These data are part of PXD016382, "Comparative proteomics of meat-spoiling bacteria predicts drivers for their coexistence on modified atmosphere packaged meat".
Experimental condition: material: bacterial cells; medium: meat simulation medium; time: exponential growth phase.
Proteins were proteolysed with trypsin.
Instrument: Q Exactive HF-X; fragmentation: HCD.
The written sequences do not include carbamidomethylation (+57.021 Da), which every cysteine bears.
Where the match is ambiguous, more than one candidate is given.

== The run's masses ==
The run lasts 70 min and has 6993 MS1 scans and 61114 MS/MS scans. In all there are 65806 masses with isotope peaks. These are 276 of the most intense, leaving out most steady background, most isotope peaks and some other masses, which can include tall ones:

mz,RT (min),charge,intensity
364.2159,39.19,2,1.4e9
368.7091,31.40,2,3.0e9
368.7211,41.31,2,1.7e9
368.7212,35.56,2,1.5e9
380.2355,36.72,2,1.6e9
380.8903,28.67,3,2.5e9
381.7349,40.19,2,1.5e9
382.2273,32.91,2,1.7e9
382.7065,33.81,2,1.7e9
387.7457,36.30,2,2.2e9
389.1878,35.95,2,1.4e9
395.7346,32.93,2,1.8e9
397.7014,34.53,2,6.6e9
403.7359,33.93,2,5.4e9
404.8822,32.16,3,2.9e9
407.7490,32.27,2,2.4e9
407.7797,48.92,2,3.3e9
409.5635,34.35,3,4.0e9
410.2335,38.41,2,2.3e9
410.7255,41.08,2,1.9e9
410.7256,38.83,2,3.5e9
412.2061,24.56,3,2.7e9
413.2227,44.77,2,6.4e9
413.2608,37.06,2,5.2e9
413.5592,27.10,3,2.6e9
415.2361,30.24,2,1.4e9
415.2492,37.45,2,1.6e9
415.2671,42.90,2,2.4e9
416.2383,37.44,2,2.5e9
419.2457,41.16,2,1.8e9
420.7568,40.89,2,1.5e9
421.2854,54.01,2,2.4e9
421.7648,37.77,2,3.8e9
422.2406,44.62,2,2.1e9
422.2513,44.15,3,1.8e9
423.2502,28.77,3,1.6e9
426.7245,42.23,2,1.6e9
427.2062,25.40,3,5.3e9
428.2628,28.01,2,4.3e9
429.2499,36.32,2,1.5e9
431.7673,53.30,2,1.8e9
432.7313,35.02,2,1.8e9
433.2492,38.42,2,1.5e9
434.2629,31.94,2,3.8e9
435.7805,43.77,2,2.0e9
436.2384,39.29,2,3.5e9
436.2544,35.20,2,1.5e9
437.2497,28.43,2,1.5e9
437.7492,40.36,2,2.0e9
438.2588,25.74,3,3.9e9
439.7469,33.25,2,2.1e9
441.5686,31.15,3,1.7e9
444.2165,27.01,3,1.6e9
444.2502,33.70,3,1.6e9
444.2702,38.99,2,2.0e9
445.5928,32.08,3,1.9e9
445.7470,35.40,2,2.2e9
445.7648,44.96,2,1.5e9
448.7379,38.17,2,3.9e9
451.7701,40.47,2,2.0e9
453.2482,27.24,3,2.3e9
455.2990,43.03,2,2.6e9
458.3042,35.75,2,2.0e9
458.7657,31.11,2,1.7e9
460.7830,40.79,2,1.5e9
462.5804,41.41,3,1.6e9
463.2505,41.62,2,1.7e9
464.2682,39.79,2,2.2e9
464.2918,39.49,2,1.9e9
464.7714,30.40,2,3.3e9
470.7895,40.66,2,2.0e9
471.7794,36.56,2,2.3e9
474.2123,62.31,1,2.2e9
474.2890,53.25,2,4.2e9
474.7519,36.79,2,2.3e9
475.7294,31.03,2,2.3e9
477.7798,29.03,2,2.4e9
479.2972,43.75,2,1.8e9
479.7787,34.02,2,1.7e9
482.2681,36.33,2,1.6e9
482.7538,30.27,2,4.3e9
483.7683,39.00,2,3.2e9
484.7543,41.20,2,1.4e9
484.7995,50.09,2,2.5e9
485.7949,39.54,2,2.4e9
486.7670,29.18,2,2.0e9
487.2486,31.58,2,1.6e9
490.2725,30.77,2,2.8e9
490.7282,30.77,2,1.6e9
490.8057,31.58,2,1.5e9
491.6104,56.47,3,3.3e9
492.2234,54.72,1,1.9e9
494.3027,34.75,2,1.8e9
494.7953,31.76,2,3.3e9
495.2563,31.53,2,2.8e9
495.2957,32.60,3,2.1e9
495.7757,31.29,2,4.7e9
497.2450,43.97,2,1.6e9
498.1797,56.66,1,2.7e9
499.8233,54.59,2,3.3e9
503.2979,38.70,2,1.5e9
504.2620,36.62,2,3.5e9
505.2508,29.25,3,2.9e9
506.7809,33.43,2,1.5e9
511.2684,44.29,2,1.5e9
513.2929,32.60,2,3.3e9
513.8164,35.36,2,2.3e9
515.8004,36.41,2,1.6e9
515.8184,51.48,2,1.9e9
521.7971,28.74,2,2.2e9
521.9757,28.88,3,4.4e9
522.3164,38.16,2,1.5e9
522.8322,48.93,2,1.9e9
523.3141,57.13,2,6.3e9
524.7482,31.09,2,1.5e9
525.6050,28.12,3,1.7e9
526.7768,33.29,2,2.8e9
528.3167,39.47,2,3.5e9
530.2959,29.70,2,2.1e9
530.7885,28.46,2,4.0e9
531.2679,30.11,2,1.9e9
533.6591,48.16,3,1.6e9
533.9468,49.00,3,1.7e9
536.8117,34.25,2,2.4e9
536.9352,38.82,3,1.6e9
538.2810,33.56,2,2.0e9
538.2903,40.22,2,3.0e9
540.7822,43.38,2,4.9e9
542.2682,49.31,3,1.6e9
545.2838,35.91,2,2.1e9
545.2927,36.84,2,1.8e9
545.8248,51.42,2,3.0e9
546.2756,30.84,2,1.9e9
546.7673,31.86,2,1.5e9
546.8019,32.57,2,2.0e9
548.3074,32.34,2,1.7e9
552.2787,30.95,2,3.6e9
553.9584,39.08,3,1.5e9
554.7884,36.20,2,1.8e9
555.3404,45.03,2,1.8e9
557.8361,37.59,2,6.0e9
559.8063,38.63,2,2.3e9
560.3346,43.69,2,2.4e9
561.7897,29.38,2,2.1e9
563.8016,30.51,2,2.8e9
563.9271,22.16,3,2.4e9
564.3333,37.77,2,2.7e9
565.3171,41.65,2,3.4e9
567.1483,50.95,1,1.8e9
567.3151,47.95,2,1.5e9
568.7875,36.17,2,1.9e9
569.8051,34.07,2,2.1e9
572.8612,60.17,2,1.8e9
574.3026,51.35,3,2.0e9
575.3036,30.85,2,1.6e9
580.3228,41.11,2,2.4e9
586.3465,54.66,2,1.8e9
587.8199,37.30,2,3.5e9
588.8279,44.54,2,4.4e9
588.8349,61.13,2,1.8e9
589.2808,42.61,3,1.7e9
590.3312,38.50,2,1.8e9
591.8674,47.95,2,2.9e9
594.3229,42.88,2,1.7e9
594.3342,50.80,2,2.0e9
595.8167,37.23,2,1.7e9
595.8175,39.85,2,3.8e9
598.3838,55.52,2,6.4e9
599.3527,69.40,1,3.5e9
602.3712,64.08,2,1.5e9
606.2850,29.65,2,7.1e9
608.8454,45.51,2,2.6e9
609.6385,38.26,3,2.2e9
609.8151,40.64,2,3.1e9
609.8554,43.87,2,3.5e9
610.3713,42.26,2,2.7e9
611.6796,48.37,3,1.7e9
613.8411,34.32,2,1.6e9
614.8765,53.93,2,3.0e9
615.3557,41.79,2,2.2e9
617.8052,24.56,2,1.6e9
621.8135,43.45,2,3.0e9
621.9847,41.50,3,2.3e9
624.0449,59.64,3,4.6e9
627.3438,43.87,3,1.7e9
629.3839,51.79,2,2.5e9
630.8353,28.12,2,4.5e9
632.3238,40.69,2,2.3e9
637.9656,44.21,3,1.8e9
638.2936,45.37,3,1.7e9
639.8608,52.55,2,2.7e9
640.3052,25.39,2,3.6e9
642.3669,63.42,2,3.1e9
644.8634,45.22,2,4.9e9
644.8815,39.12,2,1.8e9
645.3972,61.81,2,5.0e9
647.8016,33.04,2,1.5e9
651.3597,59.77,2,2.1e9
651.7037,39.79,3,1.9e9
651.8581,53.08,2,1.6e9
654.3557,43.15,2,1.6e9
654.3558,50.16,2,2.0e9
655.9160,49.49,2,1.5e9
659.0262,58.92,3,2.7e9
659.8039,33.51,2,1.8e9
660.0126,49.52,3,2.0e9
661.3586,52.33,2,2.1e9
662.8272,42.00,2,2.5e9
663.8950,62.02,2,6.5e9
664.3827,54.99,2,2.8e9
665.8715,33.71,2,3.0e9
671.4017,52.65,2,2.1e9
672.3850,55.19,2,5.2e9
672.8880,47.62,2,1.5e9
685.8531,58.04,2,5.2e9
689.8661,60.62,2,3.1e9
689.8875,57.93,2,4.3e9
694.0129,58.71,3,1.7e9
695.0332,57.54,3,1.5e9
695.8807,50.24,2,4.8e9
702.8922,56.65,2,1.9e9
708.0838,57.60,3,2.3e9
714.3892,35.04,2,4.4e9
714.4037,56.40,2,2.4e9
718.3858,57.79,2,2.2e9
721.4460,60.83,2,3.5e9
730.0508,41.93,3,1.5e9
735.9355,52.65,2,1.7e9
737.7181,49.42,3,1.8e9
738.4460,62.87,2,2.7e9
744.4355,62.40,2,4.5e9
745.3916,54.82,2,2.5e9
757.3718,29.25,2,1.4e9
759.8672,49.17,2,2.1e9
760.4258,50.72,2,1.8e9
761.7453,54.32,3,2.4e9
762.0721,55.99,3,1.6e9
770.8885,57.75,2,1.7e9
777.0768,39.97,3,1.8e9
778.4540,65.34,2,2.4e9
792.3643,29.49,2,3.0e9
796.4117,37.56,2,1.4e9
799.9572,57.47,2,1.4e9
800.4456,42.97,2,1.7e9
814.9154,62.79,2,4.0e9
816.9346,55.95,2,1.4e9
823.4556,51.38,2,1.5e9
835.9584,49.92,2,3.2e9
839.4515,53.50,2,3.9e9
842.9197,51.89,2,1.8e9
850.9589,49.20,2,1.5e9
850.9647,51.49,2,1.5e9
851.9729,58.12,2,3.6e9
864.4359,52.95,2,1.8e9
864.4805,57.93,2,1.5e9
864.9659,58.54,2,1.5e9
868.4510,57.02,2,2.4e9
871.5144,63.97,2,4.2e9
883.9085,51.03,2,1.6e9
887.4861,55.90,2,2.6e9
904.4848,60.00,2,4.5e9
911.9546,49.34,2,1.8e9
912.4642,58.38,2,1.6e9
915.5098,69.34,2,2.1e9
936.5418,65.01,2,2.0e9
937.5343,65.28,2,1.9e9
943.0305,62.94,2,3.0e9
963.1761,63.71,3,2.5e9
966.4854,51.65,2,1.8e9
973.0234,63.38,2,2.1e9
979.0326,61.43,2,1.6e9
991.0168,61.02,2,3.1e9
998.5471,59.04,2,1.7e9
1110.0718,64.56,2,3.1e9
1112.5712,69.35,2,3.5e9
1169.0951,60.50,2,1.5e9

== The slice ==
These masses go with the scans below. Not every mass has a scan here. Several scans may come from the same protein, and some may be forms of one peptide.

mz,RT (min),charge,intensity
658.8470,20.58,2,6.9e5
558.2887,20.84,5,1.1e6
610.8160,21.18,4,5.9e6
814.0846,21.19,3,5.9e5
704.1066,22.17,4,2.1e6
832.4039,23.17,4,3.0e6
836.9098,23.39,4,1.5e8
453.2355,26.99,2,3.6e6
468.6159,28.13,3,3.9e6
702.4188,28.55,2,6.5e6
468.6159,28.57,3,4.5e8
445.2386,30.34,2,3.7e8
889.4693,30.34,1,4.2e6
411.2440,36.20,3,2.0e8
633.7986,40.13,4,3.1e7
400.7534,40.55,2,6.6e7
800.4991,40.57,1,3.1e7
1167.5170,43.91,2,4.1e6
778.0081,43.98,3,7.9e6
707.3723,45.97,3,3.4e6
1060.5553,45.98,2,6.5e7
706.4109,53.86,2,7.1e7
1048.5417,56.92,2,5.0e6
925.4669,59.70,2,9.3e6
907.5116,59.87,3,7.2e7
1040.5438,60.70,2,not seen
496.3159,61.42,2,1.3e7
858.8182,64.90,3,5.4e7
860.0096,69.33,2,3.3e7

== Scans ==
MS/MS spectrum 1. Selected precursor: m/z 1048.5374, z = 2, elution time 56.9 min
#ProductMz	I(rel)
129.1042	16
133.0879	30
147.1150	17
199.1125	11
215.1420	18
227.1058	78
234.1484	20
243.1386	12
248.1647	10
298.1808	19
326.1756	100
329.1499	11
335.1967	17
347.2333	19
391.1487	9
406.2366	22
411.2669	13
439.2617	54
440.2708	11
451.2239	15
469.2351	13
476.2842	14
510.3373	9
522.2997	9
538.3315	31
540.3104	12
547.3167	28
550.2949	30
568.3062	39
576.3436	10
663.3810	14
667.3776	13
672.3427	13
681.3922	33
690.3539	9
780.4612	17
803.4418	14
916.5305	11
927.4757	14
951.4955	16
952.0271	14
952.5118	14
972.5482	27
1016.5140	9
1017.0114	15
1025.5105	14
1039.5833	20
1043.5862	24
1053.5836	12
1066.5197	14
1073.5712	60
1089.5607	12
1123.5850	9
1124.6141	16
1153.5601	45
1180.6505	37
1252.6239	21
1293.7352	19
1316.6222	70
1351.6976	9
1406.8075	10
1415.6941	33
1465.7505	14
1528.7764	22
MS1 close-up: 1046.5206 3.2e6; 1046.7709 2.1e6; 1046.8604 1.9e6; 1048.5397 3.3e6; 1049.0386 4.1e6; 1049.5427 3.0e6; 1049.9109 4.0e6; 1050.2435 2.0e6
Rank 1: ELPEVLVYSDGM(+15.99)TVAELSK, near certain
Peaks accounted for: {"PEV internal": 326.1756, "y12": 1316.6222, "LPEV internal": 439.2617, "y11": 1153.5601, "b5": 568.3062, "y13": 1415.6941, "b6": 681.3922, "PEVLV internal": 538.3315, "b5-H2O": 550.2949, "y5": 547.3167, "y14": 1528.7764, "y12-CH4SO": 1252.6239, "y2": 234.1484, "y3": 347.2333, "a2": 215.1420, "b7": 780.4612, "y1": 147.1150, "y1-H2O": 129.1042, "y9": 951.4955, "b4-H2O": 451.2239, "y10": 1066.5197, "y17++": 927.4757, "b6-H2O": 663.3810, "b4": 469.2351, "a5": 540.3104, "b2": 243.1386, "y11-CH4SO": 1089.5607, "y13-CH4SO": 1351.6976}

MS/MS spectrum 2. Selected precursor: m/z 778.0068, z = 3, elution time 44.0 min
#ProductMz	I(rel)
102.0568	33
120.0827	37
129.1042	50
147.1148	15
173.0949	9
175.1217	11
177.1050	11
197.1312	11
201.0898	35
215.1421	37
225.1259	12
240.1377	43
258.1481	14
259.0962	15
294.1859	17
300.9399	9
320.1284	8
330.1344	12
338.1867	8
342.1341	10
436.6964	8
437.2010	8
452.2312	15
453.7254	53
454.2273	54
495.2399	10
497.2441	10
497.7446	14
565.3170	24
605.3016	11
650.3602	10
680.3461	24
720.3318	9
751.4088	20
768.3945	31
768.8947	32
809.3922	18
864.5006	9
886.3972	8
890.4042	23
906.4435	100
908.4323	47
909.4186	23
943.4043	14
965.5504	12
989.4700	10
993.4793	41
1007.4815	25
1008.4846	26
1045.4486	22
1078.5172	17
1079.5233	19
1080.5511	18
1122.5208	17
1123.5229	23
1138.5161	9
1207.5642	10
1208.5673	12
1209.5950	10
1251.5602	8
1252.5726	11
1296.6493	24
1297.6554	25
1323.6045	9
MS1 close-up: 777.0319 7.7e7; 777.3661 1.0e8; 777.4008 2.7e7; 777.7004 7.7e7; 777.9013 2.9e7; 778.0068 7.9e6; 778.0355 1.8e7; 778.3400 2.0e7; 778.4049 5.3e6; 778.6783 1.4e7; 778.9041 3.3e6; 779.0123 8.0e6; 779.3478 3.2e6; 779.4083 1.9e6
Rank 1: ELGFDYNSHMSSMEDSQVQK, toss-up
Peaks accounted for: {"imm(F)": 120.0827, "a2": 215.1421, "a1": 102.0568, "y18++": 1045.4486, "y1": 147.1148, "y16++": 943.4043, "y2-NH3": 258.1481, "b2-H2O": 225.1259, "y10": 1138.5161}

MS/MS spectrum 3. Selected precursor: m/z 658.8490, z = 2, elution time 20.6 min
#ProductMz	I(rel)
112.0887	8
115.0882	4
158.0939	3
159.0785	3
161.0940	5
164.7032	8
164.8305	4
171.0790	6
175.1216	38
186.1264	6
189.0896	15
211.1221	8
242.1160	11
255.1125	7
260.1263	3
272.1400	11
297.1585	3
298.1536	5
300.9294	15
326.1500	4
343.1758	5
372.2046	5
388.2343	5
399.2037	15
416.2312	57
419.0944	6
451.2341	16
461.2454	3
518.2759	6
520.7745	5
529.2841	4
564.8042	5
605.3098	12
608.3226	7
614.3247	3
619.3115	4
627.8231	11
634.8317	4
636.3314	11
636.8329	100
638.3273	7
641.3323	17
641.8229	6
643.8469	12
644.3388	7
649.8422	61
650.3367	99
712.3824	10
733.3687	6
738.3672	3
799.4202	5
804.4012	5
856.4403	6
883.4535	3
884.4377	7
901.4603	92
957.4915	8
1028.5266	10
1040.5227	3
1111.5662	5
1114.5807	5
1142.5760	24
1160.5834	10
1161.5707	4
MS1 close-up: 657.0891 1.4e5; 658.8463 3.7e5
Rank 1: TSARPAQSGTANR, near certain
Peaks accounted for: {"p-NH3++": 650.3367, "y9": 901.4603, "p-H2O++": 649.8422, "b4": 416.2312, "y1": 175.1216, "b12": 1142.5760, "y9++": 451.2341, "b4-NH3": 399.2037, "b2": 189.0896, "y6": 605.3098, "b3-H2O": 242.1160, "y2-NH3": 272.1400, "b11": 1028.5266, "b7": 712.3824, "imm(R-NH3)": 112.0887, "b10": 957.4915, "y9-NH3": 884.4377, "y12++": 608.3226, "y5": 518.2759, "b2-H2O": 171.0790, "b9": 856.4403, "y7": 733.3687, "b8": 799.4202, "y10-NH3++": 520.7745, "y11-NH3": 1111.5662, "a4": 388.2343, "a12": 1114.5807, "a2": 161.0940, "y3-NH3": 343.1758, "y8": 804.4012, "y11++": 564.8042, "y10++": 529.2841, "SA internal": 159.0785, "y1-NH3": 158.0939, "b3": 260.1263, "PAQ internal": 297.1585, "y9-H2O": 883.4535}

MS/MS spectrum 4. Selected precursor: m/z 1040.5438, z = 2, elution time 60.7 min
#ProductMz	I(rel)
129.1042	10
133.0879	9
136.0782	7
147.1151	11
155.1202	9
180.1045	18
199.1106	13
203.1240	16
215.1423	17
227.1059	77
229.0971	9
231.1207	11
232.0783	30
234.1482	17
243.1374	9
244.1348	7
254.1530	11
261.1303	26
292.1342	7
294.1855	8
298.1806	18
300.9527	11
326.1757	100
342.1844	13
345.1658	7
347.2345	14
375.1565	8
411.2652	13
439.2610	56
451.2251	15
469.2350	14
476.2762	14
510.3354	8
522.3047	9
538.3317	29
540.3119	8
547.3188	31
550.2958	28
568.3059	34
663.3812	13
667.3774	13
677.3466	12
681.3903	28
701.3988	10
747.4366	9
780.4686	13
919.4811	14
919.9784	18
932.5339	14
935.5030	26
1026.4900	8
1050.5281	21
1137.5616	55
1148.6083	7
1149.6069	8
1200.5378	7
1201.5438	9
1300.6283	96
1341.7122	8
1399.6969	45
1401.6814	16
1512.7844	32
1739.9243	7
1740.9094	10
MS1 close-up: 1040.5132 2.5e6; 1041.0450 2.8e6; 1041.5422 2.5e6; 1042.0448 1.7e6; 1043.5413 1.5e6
Compared with scan 1, this peptide measures about 15.99 Da lighter. Recurring here: that scan's b4, b5, b6, b7, y1, y2, y3 and y5. Moved by the same mass: scan 1's y9 to 935.5030, y10 to 1050.5281, y11 to 1137.5616, y12 to 1300.6283, y13 to 1399.6969.
Rank 1: ELPEVLVYSDGMTVAELSK, near certain
Peaks accounted for: {"PEV internal": 326.1757, "y12": 1300.6283, "PE internal": 227.1059, "LPEV internal": 439.2610, "y11": 1137.5616, "y13": 1399.6969, "b5": 568.3059, "y14": 1512.7844, "y5": 547.3188, "PEVLV internal": 538.3317, "b6": 681.3903, "b5-H2O": 550.2958, "y9": 935.5030, "y10": 1050.5281, "y17++ iso1": 919.9784, "a2": 215.1423, "y2": 234.1482, "b4-H2O": 451.2251, "y3": 347.2345, "b4": 469.2350, "y17++": 919.4811, "y4": 476.2762, "PE-CO internal": 199.1106, "b6-H2O": 663.3812, "b7": 780.4686, "y1": 147.1151, "y16": 1740.9094, "y1-H2O": 129.1042, "PEVLVY internal": 701.3988, "b2": 243.1374, "y7": 747.4366, "a5": 540.3119, "imm(Y)": 136.0782}

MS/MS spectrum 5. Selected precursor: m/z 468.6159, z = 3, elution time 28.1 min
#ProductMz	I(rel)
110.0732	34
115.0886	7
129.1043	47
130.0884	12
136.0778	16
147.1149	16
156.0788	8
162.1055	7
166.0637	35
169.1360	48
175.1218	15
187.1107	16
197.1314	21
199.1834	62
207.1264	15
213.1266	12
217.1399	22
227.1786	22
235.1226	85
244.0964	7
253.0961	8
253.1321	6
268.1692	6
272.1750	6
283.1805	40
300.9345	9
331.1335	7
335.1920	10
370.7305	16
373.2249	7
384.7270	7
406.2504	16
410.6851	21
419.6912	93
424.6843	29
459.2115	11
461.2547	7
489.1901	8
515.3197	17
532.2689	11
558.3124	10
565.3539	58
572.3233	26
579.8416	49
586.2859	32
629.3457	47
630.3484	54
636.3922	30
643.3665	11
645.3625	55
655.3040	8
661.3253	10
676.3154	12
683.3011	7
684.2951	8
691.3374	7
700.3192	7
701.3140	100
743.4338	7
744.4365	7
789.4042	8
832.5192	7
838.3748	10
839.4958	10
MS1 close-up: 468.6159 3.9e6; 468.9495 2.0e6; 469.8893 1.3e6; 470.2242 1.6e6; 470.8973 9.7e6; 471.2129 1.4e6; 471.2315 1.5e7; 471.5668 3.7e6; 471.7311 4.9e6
Rank 1: RGETKPVAPPVPR, very likely
Peaks accounted for: {"y5": 565.3539, "y5++": 283.1805, "y6": 636.3922, "b5": 572.3233, "y1": 175.1218, "b6++": 335.1920, "y8": 832.5192, "b7++": 384.7270, "y2": 272.1750}

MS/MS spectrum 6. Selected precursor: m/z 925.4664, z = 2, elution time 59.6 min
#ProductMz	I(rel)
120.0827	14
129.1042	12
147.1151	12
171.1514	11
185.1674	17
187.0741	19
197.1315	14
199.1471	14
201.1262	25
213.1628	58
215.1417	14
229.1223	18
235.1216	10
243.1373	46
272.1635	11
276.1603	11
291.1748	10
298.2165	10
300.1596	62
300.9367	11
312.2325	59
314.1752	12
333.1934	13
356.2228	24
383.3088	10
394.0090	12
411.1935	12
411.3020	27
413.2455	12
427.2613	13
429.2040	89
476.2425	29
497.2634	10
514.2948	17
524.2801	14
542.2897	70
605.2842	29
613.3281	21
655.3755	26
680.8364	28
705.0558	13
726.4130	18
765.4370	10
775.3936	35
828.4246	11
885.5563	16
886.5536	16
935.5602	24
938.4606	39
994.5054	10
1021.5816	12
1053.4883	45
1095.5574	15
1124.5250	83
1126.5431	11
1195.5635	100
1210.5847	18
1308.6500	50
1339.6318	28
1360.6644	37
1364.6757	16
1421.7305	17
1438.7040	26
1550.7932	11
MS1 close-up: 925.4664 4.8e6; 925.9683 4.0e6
Rank 1: DAIELLAADYGIEAEEK, near certain
Peaks accounted for: {"y11": 1195.5635, "b4": 429.2040, "y10": 1124.5250, "b5": 542.2897, "b3": 300.1596, "y12": 1308.6500, "IE internal": 243.1373, "y9": 1053.4883, "y8": 938.4606, "y7": 775.3936, "y4": 476.2425, "y5": 605.2842, "b6": 655.3755, "IEL internal": 356.2228, "b2": 187.0741, "b7": 726.4130, "a5": 514.2948, "y13": 1421.7305, "b5-H2O": 524.2801, "IE-CO internal": 215.1417, "AIEL internal": 427.2613, "y1": 147.1151, "AIE internal": 314.1752, "b4-H2O": 411.1935, "y1-H2O": 129.1042, "y2": 276.1603, "a3": 272.1635, "y14": 1550.7932, "LLA internal": 298.2165}
Probably co-isolated: VLVVVEDTNDFATLSAR (2+), giving b2 213.1628, b3 312.2325, y3 333.1934, b4 411.3020, y7 765.4370, y9 994.5054, y10 1095.5574, y11 1210.5847, y12 1339.6318, y13 1438.7040

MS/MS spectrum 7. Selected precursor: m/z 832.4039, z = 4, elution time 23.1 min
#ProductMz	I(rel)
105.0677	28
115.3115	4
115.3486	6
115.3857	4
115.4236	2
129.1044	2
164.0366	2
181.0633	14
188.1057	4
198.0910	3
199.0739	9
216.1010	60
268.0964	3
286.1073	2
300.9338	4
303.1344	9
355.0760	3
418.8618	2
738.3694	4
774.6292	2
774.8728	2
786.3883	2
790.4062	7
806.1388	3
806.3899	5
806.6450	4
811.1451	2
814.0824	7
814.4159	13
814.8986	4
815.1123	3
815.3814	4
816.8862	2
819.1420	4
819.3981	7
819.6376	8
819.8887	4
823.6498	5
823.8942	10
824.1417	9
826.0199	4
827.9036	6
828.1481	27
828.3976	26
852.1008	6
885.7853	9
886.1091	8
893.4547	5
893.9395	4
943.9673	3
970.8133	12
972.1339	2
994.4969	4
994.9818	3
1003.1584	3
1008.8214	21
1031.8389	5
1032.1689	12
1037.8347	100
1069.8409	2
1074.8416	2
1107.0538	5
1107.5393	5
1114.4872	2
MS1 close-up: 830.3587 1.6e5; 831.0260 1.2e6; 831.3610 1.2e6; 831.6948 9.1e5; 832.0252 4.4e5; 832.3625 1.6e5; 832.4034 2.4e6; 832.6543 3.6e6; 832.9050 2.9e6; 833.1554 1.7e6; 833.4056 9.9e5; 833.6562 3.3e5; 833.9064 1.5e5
Rank 1: SQSNNGTTN(-17.03)ARPQTTGTGTTRPQSNGPAASNNR, long shot or SQSN(-17.03)NGTTNARPQTTGTGTTRPQSNGPAASNNR, long shot or SQSNN(-17.03)GTTNARPQTTGTGTTRPQSNGPAASNNR, long shot
Peaks accounted for under the best match: {"y31+++": 1037.8347, "b2": 216.1010, "p-NH3++++": 828.1481, "p-NH3++++ iso1": 828.3976, "y30+++": 1008.8214, "y16++": 814.4159, "y29+++": 970.8133, "b3": 303.1344, "b2-NH3": 199.0739, "y24+++": 814.0824, "y23+++": 790.4062, "p-H2O++++": 827.9036, "y18++": 893.4547, "y22++": 1107.0538, "y20++": 994.4969, "y22+++": 738.3694, "a2": 188.1057, "b2-H2O": 198.0910, "y19++": 943.9673, "b11": 1114.4872, "y8": 786.3883, "b3-NH3": 286.1073}

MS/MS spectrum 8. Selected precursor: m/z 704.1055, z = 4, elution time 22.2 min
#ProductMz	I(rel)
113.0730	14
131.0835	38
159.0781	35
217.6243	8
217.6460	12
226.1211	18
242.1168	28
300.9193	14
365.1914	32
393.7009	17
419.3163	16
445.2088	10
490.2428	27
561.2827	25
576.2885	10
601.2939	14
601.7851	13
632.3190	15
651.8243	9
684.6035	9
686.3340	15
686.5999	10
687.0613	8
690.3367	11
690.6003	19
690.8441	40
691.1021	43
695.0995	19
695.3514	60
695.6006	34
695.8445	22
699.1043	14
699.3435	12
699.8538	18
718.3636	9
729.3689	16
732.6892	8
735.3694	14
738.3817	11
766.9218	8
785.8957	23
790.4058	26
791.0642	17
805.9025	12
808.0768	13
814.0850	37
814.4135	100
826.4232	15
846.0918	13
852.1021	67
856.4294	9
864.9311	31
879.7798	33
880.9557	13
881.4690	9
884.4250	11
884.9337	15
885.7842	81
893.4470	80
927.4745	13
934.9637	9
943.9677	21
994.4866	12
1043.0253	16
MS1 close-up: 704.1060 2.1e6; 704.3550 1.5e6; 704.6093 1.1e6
Rank 1: GTTNARPQTTGTGTTRPQSNGPAASNNR, near certain
Peaks accounted for: {"y16++": 814.4135, "y26+++": 885.7842, "y18++": 893.4470, "y25+++": 852.1021, "a2": 131.0835, "y24+++": 814.0850, "b2": 159.0781, "y7++": 365.1914, "y17++": 864.9311, "b3-H2O": 242.1168, "y4": 490.2428, "y23+++": 790.4058, "y5": 561.2827, "y15++": 785.8957, "y19++": 943.9677, "PQ internal": 226.1211, "p-NH3++++": 699.8538, "y8++": 393.7009, "y7": 729.3689, "b21++": 1043.0253, "y6": 632.3190, "b8": 826.4232, "y18-NH3++": 884.9337, "y14++": 735.3694, "b9": 927.4745, "y20++": 994.4866, "y16-NH3++": 805.9025, "y22+++": 738.3817, "y18-H2O++": 884.4250, "b5": 445.2088, "y19-H2O++": 934.9637, "y17-NH3++": 856.4294}

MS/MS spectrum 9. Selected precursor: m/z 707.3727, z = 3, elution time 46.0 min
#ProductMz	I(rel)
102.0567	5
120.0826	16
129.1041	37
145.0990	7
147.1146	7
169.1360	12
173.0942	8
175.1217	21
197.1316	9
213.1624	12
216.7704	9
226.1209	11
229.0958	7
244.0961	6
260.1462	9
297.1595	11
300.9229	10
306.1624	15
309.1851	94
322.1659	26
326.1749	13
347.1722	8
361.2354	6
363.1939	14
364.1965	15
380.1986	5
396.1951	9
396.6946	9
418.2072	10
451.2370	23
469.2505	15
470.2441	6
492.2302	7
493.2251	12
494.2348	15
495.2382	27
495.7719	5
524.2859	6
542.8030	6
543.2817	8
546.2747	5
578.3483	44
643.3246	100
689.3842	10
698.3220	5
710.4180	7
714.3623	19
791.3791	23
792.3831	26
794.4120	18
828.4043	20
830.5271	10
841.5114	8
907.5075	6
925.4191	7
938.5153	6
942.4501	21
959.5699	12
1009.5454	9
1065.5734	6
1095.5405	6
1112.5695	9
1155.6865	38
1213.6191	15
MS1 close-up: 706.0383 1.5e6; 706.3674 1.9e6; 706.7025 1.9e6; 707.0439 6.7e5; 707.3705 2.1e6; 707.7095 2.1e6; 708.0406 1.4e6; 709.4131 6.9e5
Rank 1: TAGPAAPVEITGLNNAPQAGDR, very likely
Peaks accounted for: {"y6": 643.3246, "y6++": 322.1659, "b6-H2O": 451.2370, "y1": 175.1217, "y9": 942.4501, "y8": 828.4043, "y7": 714.3623, "b9": 794.4120, "b6": 469.2505, "PVE internal": 326.1749, "APQ internal": 297.1595, "AGP internal": 226.1209, "y4": 418.2072, "y3": 347.1722, "b2": 173.0942, "a2": 145.0990, "y9-NH3": 925.4191, "b12": 1065.5734, "y11-NH3": 1095.5405, "AGD internal": 244.0961, "b10": 907.5075, "y5": 546.2747, "b5-H2O": 380.1986, "imm(E)": 102.0567}

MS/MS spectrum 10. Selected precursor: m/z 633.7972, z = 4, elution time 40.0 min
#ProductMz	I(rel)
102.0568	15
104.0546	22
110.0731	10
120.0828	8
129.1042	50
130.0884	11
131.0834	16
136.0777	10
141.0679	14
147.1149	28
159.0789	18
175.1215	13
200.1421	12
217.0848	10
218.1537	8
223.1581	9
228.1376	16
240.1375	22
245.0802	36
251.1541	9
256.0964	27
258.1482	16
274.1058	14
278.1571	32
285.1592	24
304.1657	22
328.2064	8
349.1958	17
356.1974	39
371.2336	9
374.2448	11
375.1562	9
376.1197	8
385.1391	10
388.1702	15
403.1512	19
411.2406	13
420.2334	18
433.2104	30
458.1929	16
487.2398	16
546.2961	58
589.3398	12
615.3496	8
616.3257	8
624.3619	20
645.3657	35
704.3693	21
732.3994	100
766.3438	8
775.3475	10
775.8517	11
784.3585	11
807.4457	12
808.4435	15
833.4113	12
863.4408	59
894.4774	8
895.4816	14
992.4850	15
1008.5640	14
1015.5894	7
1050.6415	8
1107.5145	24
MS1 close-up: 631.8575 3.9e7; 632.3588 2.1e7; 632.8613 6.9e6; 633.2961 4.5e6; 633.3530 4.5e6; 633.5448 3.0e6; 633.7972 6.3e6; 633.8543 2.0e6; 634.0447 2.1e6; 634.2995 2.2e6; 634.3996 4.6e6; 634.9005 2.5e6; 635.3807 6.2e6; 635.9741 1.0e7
Rank 1: AKELGFDYNSHMSSMEDSQVQK selected as M+1, very likely
Peaks accounted for: {"y1-H2O": 129.1042, "y1": 147.1149, "imm(M)": 104.0546, "y6": 704.3693, "y2-NH3": 258.1482, "imm(E)": 102.0568, "b2": 200.1421, "y5": 589.3398, "y7": 833.4113, "y1-NH3": 130.0884, "b14++": 784.3585, "b14-H2O++ iso1": 775.8517, "y3": 374.2448, "imm(Y)": 136.0777, "b14-H2O++": 775.3475, "imm(H)": 110.0731, "imm(F)": 120.0828}

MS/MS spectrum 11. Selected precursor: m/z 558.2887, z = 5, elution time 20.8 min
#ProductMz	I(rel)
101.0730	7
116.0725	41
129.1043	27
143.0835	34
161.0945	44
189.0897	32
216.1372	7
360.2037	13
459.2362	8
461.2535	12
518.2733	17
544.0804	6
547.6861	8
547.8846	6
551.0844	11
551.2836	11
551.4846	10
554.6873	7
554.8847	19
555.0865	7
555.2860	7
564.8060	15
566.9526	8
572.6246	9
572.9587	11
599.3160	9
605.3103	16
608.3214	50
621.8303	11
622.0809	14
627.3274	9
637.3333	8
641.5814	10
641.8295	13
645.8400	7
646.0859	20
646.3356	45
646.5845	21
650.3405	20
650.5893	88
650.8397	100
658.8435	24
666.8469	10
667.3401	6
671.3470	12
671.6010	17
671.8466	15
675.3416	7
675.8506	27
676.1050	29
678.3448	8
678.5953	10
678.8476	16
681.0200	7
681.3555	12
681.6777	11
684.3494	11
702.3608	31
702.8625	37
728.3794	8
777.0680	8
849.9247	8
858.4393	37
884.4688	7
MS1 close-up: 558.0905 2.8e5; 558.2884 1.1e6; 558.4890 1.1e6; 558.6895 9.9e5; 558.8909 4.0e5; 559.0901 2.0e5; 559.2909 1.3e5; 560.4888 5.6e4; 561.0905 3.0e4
Relative to scan 3, this peptide measures about 1470.72 Da heavier. Shared peaks include that scan's y5, y6, y11++ and y12++.
Rank 1: STNRPATQ(+0.98)SKPSQSTSARPAQSGTANR, toss-up or STNRPATQSKPSQSTSARPAQSGTANR selected as M+1, toss-up
Peaks accounted for under the best match: {"y12++": 608.3214, "a2": 161.0945, "y17++": 858.4393, "y14++ iso1": 702.8625, "b2": 189.0897, "y14++": 702.3608, "y13++": 658.8435, "y13-NH3++": 650.3405, "p-NH3^5": 554.8847, "y5": 518.2733, "y6": 605.3103, "y11++": 564.8060, "y3": 360.2037, "y4": 461.2535, "b13-NH3++": 684.3494, "y17+++ iso1": 572.9587, "y17+++": 572.6246, "y12-H2O++": 599.3160, "b6": 627.3274, "y17-NH3++": 849.9247, "b7": 728.3794, "y23+++": 777.0680, "b4": 459.2362, "p-H2O^5": 554.6873, "p-NH3^5 iso2": 555.2860, "p-NH3^5 iso1": 555.0865, "imm(Q)": 101.0730}

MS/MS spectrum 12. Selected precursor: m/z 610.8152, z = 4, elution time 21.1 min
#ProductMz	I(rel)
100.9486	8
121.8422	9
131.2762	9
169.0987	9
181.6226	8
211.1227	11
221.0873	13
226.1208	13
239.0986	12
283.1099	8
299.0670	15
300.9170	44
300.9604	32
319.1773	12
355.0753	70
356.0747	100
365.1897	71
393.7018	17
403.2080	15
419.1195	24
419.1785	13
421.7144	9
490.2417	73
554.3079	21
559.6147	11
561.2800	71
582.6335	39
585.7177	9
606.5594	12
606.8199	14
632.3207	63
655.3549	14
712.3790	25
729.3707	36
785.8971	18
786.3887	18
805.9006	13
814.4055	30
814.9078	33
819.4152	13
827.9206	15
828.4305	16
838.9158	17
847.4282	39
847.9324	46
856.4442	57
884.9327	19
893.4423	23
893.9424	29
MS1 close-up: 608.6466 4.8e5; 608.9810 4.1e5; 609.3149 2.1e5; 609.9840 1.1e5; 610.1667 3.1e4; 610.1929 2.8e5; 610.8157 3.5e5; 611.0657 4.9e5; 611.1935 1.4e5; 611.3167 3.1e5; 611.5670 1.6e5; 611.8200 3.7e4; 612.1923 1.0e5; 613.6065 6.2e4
Against scan 8, the neutral mass is about 373.16 Da lighter. Recurring here: that scan's y5, y6, y7, y7++, y8++, y15++, y16++ and y18++. Moved by the same mass, divided by the ion's charge: scan 8's b9 to 554.3079 (b5 here), b21++ to 856.4442 (b17++ here).
Rank 1: ARPQTTGTGTTRPQSNGPAASNNR, very likely
Peaks accounted for: {"y4": 490.2417, "y7++": 365.1897, "y5": 561.2800, "y6": 632.3207, "b17++": 856.4442, "b17-NH3++": 847.9324, "b17-H2O++": 847.4282, "y7": 729.3707, "y16++ iso1": 814.9078, "y16++": 814.4055, "y18++ iso1": 893.9424, "b7": 712.3790, "y18++": 893.4423, "b5": 554.3079, "y18-NH3++": 884.9327, "y8": 786.3887, "y15++": 785.8971, "y8++": 393.7018, "y3": 403.2080, "b16++": 827.9206, "b6": 655.3549, "y16-NH3++": 805.9006, "b16-NH3++": 819.4152, "PQ internal": 226.1208, "b6-H2O++": 319.1773, "p-NH3++++": 606.5594, "b2-NH3": 211.1227, "PA internal": 169.0987}

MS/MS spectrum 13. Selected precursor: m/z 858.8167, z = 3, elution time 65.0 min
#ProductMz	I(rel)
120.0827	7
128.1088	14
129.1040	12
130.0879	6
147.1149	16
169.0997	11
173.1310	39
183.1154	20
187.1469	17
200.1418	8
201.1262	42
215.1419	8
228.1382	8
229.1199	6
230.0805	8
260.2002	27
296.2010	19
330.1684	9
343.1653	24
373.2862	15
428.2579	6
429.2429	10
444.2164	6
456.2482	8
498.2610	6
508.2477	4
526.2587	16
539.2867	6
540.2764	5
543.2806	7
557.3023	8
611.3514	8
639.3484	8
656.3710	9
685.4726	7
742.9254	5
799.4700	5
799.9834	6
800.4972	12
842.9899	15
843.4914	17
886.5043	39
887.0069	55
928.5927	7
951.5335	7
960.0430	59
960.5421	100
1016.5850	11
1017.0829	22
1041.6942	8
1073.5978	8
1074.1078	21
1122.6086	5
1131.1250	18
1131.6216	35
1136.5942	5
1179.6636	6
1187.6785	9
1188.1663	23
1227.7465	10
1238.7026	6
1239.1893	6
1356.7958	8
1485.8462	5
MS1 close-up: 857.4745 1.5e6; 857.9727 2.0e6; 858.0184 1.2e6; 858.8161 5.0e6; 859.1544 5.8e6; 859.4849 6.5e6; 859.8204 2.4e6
Rank 1: VTLDNLFSSLQEGELKDVNVIIK, near certain
Peaks accounted for: {"y17++ iso1": 960.5421, "y17++": 960.0430, "y16++ iso1": 887.0069, "b2": 201.1262, "a2": 173.1310, "y16++": 886.5043, "y20++ iso1": 1131.6216, "y2": 260.2002, "LDN internal": 343.1653, "y18++ iso1": 1017.0829, "b2-H2O": 183.1154, "b3-H2O": 296.2010, "y20++": 1131.1250, "y3++": 187.1469, "y15++ iso1": 843.4914, "b5-NH3": 526.2587, "y1": 147.1149, "y3": 373.2862, "y15++": 842.9899, "y7": 800.4972, "y1-H2O": 129.1040, "y18++": 1016.5850, "y11": 1227.7465, "b4": 429.2429, "b6": 656.3710, "y21++": 1187.6785, "TLD internal": 330.1684, "TL internal": 215.1419, "y12": 1356.7958, "NL-CO internal": 200.1418, "LDNL internal": 456.2482, "DN internal": 230.0805, "y19++": 1073.5978, "y9": 1041.6942, "NL internal": 228.1382, "b6-NH3": 639.3484, "imm(F)": 120.0827, "b5": 543.2806, "y8": 928.5927, "y6": 685.4726, "y17-NH3++": 951.5335, "TLDN internal": 444.2164, "LD internal": 229.1199, "y1-NH3": 130.0879, "GELK internal": 428.2579, "y13++": 742.9254, "y14++": 799.4700, "y20-NH3++": 1122.6086}

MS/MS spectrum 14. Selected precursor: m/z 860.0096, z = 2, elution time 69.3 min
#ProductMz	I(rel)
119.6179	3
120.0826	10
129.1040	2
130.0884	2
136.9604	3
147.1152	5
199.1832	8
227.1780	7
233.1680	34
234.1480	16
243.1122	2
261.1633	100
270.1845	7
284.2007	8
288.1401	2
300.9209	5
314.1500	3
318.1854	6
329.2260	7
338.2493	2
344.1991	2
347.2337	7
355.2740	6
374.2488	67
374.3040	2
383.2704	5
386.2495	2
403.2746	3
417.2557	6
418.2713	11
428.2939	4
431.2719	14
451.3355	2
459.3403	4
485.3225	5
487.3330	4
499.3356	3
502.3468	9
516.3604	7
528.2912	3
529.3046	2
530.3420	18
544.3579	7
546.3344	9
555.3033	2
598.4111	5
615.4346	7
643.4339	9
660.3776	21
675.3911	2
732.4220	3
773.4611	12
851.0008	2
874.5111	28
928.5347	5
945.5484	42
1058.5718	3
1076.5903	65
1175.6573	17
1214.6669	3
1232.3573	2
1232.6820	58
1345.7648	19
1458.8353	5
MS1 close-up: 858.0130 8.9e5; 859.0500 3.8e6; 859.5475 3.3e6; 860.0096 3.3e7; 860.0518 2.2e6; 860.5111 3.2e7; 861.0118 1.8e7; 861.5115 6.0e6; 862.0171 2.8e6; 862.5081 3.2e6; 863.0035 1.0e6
Rank 1: LFLLGVMATLNQALSK, near certain
Peaks accounted for: {"b2": 261.1633, "b3": 374.2488, "y10": 1076.5903, "y12": 1232.6820, "y9": 945.5484, "a2": 233.1680, "y8": 874.5111, "y6": 660.3776, "y13": 1345.7648, "y11": 1175.6573, "y2": 234.1480, "FLLG internal": 431.2719, "y7": 773.4611, "y4": 418.2713, "imm(F)": 120.0826, "y5": 546.3344, "LLG internal": 284.2007, "LL-CO internal": 199.1832, "LGV internal": 270.1845, "b5": 544.3579, "y3-H2O": 329.2260, "a5": 516.3604, "LL internal": 227.1780, "y3": 347.2337, "y1": 147.1152, "LLGV internal": 383.2704, "b4": 487.3330, "a4": 459.3403, "y12-H2O": 1214.6669, "y10-H2O": 1058.5718, "NQA internal": 314.1500, "NQ internal": 243.1122, "GVM internal": 288.1401, "y1-H2O": 129.1040, "y1-NH3": 130.0884, "y5-NH3": 529.3046, "p-H2O++": 851.0008}

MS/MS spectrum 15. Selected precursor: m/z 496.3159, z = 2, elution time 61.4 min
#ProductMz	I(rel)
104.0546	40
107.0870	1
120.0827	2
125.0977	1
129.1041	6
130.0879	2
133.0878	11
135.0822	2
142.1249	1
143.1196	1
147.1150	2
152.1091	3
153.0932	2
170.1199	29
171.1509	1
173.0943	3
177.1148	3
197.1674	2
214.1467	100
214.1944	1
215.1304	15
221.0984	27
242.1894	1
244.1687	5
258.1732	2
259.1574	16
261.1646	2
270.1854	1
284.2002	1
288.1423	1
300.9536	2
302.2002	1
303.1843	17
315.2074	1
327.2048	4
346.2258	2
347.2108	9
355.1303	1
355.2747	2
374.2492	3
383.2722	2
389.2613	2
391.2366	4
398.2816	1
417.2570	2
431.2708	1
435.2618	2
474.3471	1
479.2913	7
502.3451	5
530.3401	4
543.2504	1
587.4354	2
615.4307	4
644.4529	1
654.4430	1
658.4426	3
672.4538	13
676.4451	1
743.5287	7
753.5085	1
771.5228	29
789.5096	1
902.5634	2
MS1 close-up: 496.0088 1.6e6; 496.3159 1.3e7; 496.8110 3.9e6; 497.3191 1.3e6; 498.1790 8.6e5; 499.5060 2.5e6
Rank 1: KLFLLGVMA, very likely
Peaks accounted for: {"imm(M)": 104.0546, "b7": 771.5228, "y2": 221.0984, "b6": 672.4538, "a7": 743.5287, "b4": 502.3451, "b5": 615.4307, "LFL internal": 374.2492, "b8": 902.5634, "LLGV internal": 383.2722, "imm(F)": 120.0827, "a5": 587.4354, "b3": 389.2613, "FLLG internal": 431.2708, "b7-H2O": 753.5085, "LGV internal": 270.1854, "GVM internal": 288.1423, "b6-H2O": 654.4430, "a6": 644.4529, "b2": 242.1894, "a2": 214.1944, "LLG internal": 284.2002, "a4": 474.3471}

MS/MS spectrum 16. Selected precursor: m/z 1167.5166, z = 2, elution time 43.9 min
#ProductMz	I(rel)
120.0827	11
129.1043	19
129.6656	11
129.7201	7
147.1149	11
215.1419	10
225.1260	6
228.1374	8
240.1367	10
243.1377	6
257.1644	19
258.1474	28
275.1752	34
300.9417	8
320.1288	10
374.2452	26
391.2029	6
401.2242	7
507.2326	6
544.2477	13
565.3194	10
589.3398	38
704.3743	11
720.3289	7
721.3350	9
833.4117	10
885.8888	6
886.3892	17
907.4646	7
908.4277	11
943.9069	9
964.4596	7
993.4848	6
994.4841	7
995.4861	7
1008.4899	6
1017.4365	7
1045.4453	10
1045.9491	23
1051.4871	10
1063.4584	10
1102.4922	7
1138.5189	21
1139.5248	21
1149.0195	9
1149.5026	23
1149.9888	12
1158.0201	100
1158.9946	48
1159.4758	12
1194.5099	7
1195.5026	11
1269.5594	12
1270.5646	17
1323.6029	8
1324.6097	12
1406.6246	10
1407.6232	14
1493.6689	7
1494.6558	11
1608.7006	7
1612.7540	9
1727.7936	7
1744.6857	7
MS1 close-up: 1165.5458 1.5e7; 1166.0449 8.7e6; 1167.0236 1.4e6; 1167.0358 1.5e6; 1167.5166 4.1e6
Rank 1: ELGFDYNSHMSSMEDSQVQK selected as M+2, very likely or ELGFDYN(+0.98)SHMSSMEDSQVQK selected as M+1, long shot
Peaks accounted for under the best match: {"y5": 589.3398, "y2": 275.1752, "y2-NH3": 258.1474, "y3": 374.2452, "y18++ iso1": 1045.9491, "y10 iso1": 1139.5248, "y10": 1138.5189, "y1-H2O": 129.1043, "y2-H2O": 257.1644, "y11 iso1": 1270.5646, "y15++ iso1": 886.3892, "y12 iso1": 1407.6232, "b5-H2O": 544.2477, "y11": 1269.5594, "y6": 704.3743, "imm(F)": 120.0827, "y1": 147.1149, "y12": 1406.6246, "y9": 1051.4871, "a2": 215.1419, "y7": 833.4117, "b9": 1063.4584, "y18++": 1045.4453, "GFD internal": 320.1288, "b10": 1194.5099, "y13": 1493.6689, "y8": 964.4596, "y15++": 885.8888, "b2-H2O": 225.1260, "b2": 243.1377}

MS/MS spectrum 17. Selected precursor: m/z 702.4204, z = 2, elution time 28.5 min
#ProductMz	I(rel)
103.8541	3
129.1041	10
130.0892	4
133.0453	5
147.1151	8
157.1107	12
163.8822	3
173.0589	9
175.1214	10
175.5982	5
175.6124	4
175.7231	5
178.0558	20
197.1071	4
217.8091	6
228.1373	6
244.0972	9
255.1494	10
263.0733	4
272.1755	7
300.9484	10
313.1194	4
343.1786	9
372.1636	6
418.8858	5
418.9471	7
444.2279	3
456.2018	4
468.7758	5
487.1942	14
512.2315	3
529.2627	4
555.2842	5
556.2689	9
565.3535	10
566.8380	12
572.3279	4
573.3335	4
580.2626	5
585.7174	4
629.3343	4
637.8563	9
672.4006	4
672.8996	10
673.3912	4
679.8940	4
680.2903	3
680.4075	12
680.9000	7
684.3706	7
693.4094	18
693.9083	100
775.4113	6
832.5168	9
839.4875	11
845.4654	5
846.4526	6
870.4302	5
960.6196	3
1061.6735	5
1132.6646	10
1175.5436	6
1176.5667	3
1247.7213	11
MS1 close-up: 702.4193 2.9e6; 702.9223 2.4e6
The same neutral mass as scan 5, at another charge and at about the same time. The peaks in common include that scan's b5, y1, y2, y5 and y8.
Rank 1: RGETKPVAPPVPR, near certain
Peaks accounted for: {"p-NH3++": 693.9083, "p-H2O++": 693.4094, "y1-H2O": 157.1107, "b11++": 566.8380, "b8": 839.4875, "y12": 1247.7213, "y1": 175.1214, "y5": 565.3535, "y2-NH3": 255.1494, "b11": 1132.6646, "b3": 343.1786, "y8": 832.5168, "y2": 272.1755, "y10": 1061.6735, "b9++": 468.7758, "b5": 572.3279, "b2-NH3": 197.1071, "b4": 444.2279, "y9": 960.6196}

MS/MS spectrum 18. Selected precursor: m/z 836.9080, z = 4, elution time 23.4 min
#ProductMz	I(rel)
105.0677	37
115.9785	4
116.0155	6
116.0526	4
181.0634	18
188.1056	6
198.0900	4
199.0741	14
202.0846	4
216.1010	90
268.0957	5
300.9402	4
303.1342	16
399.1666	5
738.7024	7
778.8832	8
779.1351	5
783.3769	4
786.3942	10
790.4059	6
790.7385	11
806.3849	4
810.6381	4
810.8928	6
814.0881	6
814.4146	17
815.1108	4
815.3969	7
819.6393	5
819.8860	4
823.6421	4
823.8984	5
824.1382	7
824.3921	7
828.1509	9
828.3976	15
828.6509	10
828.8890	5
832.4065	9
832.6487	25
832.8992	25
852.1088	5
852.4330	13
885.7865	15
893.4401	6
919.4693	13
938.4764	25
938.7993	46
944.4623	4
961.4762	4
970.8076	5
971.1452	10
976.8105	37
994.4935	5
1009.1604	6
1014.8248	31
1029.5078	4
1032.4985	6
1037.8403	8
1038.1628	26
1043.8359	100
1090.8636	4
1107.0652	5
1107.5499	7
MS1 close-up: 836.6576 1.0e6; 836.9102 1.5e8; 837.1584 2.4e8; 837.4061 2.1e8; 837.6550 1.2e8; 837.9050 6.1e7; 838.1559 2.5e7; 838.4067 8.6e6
Relative to scan 8, the neutral mass is about 531.21 Da heavier. The peaks in common include scan 8's y16++, y18++, y20++, y23+++, y24+++, y25+++ and y26+++.
Rank 1: SQSNN(+0.98)GTTNARPQTTGTGTTRPQSNGPAASNNR, likely or SQSNNGTTN(+0.98)ARPQTTGTGTTRPQSNGPAASNNR, long shot
Peaks accounted for under the best match: {"y31+++": 1043.8359, "b2": 216.1010, "y29+++": 976.8105, "y30+++": 1014.8248, "p-NH3++++ iso1": 832.8992, "p-NH3++++": 832.6487, "y28+++": 938.4764, "y16++": 814.4146, "b3": 303.1342, "y26+++": 885.7865, "b2-NH3": 199.0741, "y27+++": 919.4693, "y23+++ iso1": 790.7385, "y8": 786.3942, "p-H2O++++": 832.4065, "y24+++": 814.0881, "y23+++": 790.4059, "y18++": 893.4401, "a2": 188.1056, "b4-H2O": 399.1666, "y25+++": 852.1088, "y20++": 994.4935, "y22++": 1107.0652, "SN internal": 202.0846, "b2-H2O": 198.0900}

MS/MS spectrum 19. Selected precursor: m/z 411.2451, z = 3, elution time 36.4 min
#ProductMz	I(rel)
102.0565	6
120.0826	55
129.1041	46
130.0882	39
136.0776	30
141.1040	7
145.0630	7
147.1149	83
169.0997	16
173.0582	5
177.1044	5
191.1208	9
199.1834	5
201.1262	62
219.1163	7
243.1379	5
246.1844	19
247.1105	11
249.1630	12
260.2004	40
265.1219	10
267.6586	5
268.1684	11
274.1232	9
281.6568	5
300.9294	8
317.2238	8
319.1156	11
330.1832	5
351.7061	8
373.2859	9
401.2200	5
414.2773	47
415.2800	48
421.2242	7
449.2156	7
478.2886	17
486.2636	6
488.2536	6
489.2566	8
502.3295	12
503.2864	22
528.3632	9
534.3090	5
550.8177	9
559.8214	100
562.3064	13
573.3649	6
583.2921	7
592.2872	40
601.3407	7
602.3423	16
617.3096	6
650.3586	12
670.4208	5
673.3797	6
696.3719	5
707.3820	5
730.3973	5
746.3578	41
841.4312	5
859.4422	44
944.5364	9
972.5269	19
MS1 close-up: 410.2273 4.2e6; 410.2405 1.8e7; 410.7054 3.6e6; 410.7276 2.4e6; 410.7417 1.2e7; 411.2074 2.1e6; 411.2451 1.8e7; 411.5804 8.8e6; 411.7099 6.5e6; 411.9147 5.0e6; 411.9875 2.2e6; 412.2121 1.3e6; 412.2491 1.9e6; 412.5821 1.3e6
Rank 1: IYREPAEIIK, near certain
Peaks accounted for: {"y9++": 559.8214, "y1": 147.1149, "y1-H2O": 129.1041, "b7": 859.4422, "y2": 260.2004, "y1-NH3": 130.0882, "imm(Y)": 136.0776, "b8": 972.5269, "y8++": 478.2886, "PA internal": 169.0997, "b4": 562.3064, "a2": 249.1630, "y4": 502.3295, "y9-H2O++": 550.8177, "y3": 373.2859, "a8": 944.5364, "PA-CO internal": 141.1040, "b7-H2O++": 421.2242, "y5": 573.3649, "imm(E)": 102.0565, "b4++": 281.6568, "b5++": 330.1832, "y6": 670.4208, "b6": 730.3973, "b7-H2O": 841.4312, "EI internal": 243.1379, "b9-H2O++": 534.3090}

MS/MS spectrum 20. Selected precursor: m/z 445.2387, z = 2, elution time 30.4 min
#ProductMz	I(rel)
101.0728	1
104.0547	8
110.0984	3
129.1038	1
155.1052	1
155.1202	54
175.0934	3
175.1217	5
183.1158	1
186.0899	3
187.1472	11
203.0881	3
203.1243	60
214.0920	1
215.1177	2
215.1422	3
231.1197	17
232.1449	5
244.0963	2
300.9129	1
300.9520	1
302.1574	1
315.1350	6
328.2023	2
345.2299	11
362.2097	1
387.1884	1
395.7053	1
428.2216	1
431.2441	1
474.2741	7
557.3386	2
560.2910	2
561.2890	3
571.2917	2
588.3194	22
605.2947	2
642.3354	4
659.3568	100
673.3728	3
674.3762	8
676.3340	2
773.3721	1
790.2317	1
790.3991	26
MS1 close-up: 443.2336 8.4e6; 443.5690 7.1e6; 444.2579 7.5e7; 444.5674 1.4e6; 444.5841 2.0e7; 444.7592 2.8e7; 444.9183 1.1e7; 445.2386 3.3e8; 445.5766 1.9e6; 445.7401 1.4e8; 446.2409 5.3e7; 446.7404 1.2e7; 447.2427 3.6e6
Rank 1: VMANEIGR, near certain
Peaks accounted for: {"y6": 659.3568, "a2": 203.1243, "y7": 790.3991, "y5": 588.3194, "b2": 231.1197, "y3": 345.2299, "imm(M)": 104.0547, "y4": 474.2741, "ANE internal": 315.1350, "y2": 232.1449, "y1": 175.1217, "y6-NH3": 642.3354, "MA-CO internal": 175.0934, "MA internal": 203.0881, "AN internal": 186.0899, "y5-NH3": 571.2917, "NE internal": 244.0963, "y3-NH3": 328.2023, "y2-NH3": 215.1177, "y7++": 395.7053, "ANEI internal": 428.2216, "b3": 302.1574, "y7-NH3": 773.3721, "y7-NH3++": 387.1884}

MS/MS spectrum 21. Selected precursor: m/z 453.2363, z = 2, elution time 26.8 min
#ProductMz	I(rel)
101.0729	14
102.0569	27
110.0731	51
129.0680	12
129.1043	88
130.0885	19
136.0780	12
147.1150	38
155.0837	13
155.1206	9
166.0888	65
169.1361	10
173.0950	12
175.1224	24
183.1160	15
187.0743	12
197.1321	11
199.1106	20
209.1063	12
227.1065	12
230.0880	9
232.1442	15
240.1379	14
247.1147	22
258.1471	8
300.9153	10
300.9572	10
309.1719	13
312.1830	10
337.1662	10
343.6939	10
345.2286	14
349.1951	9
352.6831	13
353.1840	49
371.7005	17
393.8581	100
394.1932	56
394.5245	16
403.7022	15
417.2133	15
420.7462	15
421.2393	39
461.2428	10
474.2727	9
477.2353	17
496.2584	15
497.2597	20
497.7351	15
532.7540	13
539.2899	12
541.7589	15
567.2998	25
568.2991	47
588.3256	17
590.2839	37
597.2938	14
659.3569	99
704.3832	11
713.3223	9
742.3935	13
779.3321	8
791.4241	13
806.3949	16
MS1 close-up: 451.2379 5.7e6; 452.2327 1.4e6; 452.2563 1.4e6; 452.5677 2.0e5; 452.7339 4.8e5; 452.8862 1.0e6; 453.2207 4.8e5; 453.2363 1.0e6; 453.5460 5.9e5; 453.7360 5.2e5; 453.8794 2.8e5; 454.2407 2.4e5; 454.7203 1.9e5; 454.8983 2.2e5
Relative to scan 20, the neutral mass is about 16.00 Da heavier. Shared peaks include that scan's y1, y2, y3, y4, y5 and y6. Shifted by that mass, divided by the ion's charge: scan 20's b2 to 247.1147, y7 to 806.3949, y7++ to 403.7022.
Rank 1: VM(+15.99)ANEIGR, near certain
Peaks accounted for: {"y6": 659.3569, "p-CH4SO++": 421.2393, "imm(E)": 102.0569, "y1": 175.1224, "b2": 247.1147, "y5": 588.3256, "y7-CH4SO++": 371.7005, "y7": 806.3949, "y2": 232.1442, "y7++": 403.7022, "b2-CH4SO": 183.1160, "y3": 345.2286, "y7-CH4SO": 742.3935, "y4": 474.2727}

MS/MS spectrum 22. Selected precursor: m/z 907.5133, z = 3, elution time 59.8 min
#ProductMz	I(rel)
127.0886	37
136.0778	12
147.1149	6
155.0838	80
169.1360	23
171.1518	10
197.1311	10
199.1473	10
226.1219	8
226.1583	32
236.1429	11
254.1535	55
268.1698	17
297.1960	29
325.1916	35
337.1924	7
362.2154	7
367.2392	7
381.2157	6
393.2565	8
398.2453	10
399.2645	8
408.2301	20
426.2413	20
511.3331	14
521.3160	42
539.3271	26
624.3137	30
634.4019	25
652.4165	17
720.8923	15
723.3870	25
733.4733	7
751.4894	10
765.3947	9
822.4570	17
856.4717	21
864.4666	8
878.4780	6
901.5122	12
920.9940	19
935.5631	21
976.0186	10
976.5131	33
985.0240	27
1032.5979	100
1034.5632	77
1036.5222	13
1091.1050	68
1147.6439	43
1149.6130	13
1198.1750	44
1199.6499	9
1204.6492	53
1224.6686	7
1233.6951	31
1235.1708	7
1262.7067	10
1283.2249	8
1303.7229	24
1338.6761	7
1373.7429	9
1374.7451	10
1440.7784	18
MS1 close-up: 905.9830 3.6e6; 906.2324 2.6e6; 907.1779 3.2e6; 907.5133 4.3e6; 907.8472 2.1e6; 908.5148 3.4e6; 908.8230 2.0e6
Rank 1: GPVATLLVQEGTLHVGDPIVVGSTFGR selected as M+1, near certain
Peaks accounted for: {"y10": 1032.5979, "b2": 155.0838, "y20++": 1034.5632, "y21++": 1091.1050, "b3": 254.1535, "y12": 1204.6492, "y23++": 1198.1750, "y22++": 1147.6439, "b6-H2O": 521.3160, "a2": 127.0886, "b4": 325.1916, "y19-NH3++": 976.5131, "a3": 226.1583, "y24++": 1233.6951, "y6": 624.3137, "a4": 297.1960, "y19++": 985.0240, "b6": 539.3271, "y7": 723.3870, "b7-H2O": 634.4019, "y13": 1303.7229, "PV-CO internal": 169.1360, "y17++": 856.4717, "b5": 426.2413, "b5-H2O": 408.2301, "y18++": 920.9940, "y14": 1440.7784, "PVA internal": 268.1698, "b7": 652.4165, "y8": 822.4570, "y14++": 720.8923, "a6": 511.3331, "b3-H2O": 236.1429, "y19-H2O++": 976.0186, "VV internal": 199.1473, "PV internal": 197.1311, "VV-CO internal": 171.1518, "a5": 398.2453, "b13-NH3": 1262.7067, "y25++": 1283.2249, "ATLL internal": 399.2645, "b8-H2O": 733.4733}

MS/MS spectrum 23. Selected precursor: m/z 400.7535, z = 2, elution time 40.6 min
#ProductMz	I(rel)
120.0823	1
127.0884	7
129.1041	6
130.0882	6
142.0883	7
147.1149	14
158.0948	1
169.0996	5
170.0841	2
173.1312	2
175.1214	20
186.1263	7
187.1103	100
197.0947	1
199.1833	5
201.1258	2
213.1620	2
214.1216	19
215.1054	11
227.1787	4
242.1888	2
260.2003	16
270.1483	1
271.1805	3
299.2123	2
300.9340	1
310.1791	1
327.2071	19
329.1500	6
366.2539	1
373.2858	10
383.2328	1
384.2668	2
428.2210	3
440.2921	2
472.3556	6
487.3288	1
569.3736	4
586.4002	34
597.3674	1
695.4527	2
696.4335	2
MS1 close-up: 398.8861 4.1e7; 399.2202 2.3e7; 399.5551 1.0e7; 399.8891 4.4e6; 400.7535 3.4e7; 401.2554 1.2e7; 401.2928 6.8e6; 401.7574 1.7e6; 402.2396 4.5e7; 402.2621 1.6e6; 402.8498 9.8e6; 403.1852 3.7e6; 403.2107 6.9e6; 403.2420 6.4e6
Compared with scan 13, the neutral mass is about 1773.94 Da lighter. The peaks in common include scan 13's y1, y2 and y3.
Rank 1: DVNVIIK, near certain
Peaks accounted for: {"a2": 187.1103, "y5": 586.4002, "NVI internal": 327.2071, "VN internal": 214.1216, "y2": 260.2003, "y1": 147.1149, "b2": 215.1054, "y3": 373.2858, "VN-CO internal": 186.1263, "y1-H2O": 129.1041, "y1-NH3": 130.0882, "y4": 472.3556, "b3": 329.1500, "II-CO internal": 199.1833, "y5-NH3": 569.3736, "II internal": 227.1787, "b4": 428.2210, "NVII internal": 440.2921, "y2-H2O": 242.1888, "VI internal": 213.1620, "b2-H2O": 197.0947}

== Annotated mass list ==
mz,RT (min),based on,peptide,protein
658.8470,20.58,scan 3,TSARPAQSGTANR,infB
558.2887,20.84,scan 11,STNRPATQ(+0.98)SKPSQSTSARPAQSGTANR (uncertain),infB
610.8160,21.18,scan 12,ARPQTTGTGTTRPQSNGPAASNNR,infB
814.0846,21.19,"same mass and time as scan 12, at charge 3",ARPQTTGTGTTRPQSNGPAASNNR,infB
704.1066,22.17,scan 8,GTTNARPQTTGTGTTRPQSNGPAASNNR,infB
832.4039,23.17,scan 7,SQSNNGTTN(-17.03)ARPQTTGTGTTRPQSNGPAASNNR (only a guess),"infB, if the peptide is right"
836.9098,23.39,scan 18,SQSNN(+0.98)GTTNARPQTTGTGTTRPQSNGPAASNNR (uncertain),"infB, if the peptide is right"
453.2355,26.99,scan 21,VM(+15.99)ANEIGR,infB
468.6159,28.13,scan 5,RGETKPVAPPVPR,infB
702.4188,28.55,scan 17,RGETKPVAPPVPR,infB
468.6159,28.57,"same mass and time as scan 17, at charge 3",RGETKPVAPPVPR,infB
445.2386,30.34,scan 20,VMANEIGR,infB
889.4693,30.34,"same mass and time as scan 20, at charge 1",VMANEIGR,infB
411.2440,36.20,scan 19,IYREPAEIIK,infB
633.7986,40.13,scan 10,AKELGFDYNSHMSSMEDSQVQK selected as M+1,infB
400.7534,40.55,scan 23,DVNVIIK,infB
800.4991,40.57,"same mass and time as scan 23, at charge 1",DVNVIIK,infB
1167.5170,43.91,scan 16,ELGFDYNSHMSSMEDSQVQK selected as M+2,infB
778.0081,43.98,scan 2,ELGFDYNSHMSSMEDSQVQK (uncertain),"infB, if the peptide is right"
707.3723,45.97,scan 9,TAGPAAPVEITGLNNAPQAGDR,infB
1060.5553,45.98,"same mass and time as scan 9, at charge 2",TAGPAAPVEITGLNNAPQAGDR,infB
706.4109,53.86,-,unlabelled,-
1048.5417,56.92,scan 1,ELPEVLVYSDGM(+15.99)TVAELSK,infB
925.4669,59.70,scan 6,DAIELLAADYGIEAEEK,infB
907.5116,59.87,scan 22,GPVATLLVQEGTLHVGDPIVVGSTFGR selected as M+1,infB
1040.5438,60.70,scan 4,ELPEVLVYSDGMTVAELSK,infB
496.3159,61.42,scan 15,KLFLLGVMA,infB
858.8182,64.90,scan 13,VTLDNLFSSLQEGELKDVNVIIK,infB
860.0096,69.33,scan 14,LFLLGVMATLNQALSK,infB

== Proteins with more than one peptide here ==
- Scans 1, 3, 4, 5, 6, 8, 9, 10, 11, 12, 13, 14, 15, 16, 17, 19, 20, 21, 22 and 23: 17 peptides of Translation initiation factor IF-2 (infB, A0A5F0MBC6). These scans cover residues 24-45, 110-136, 142-169, 203-215, 219-237, 239-282, 495-521, 524-531, 535-556 and 588-610 of its 804 residues. Scans 2, 7 and 18 may belong here too.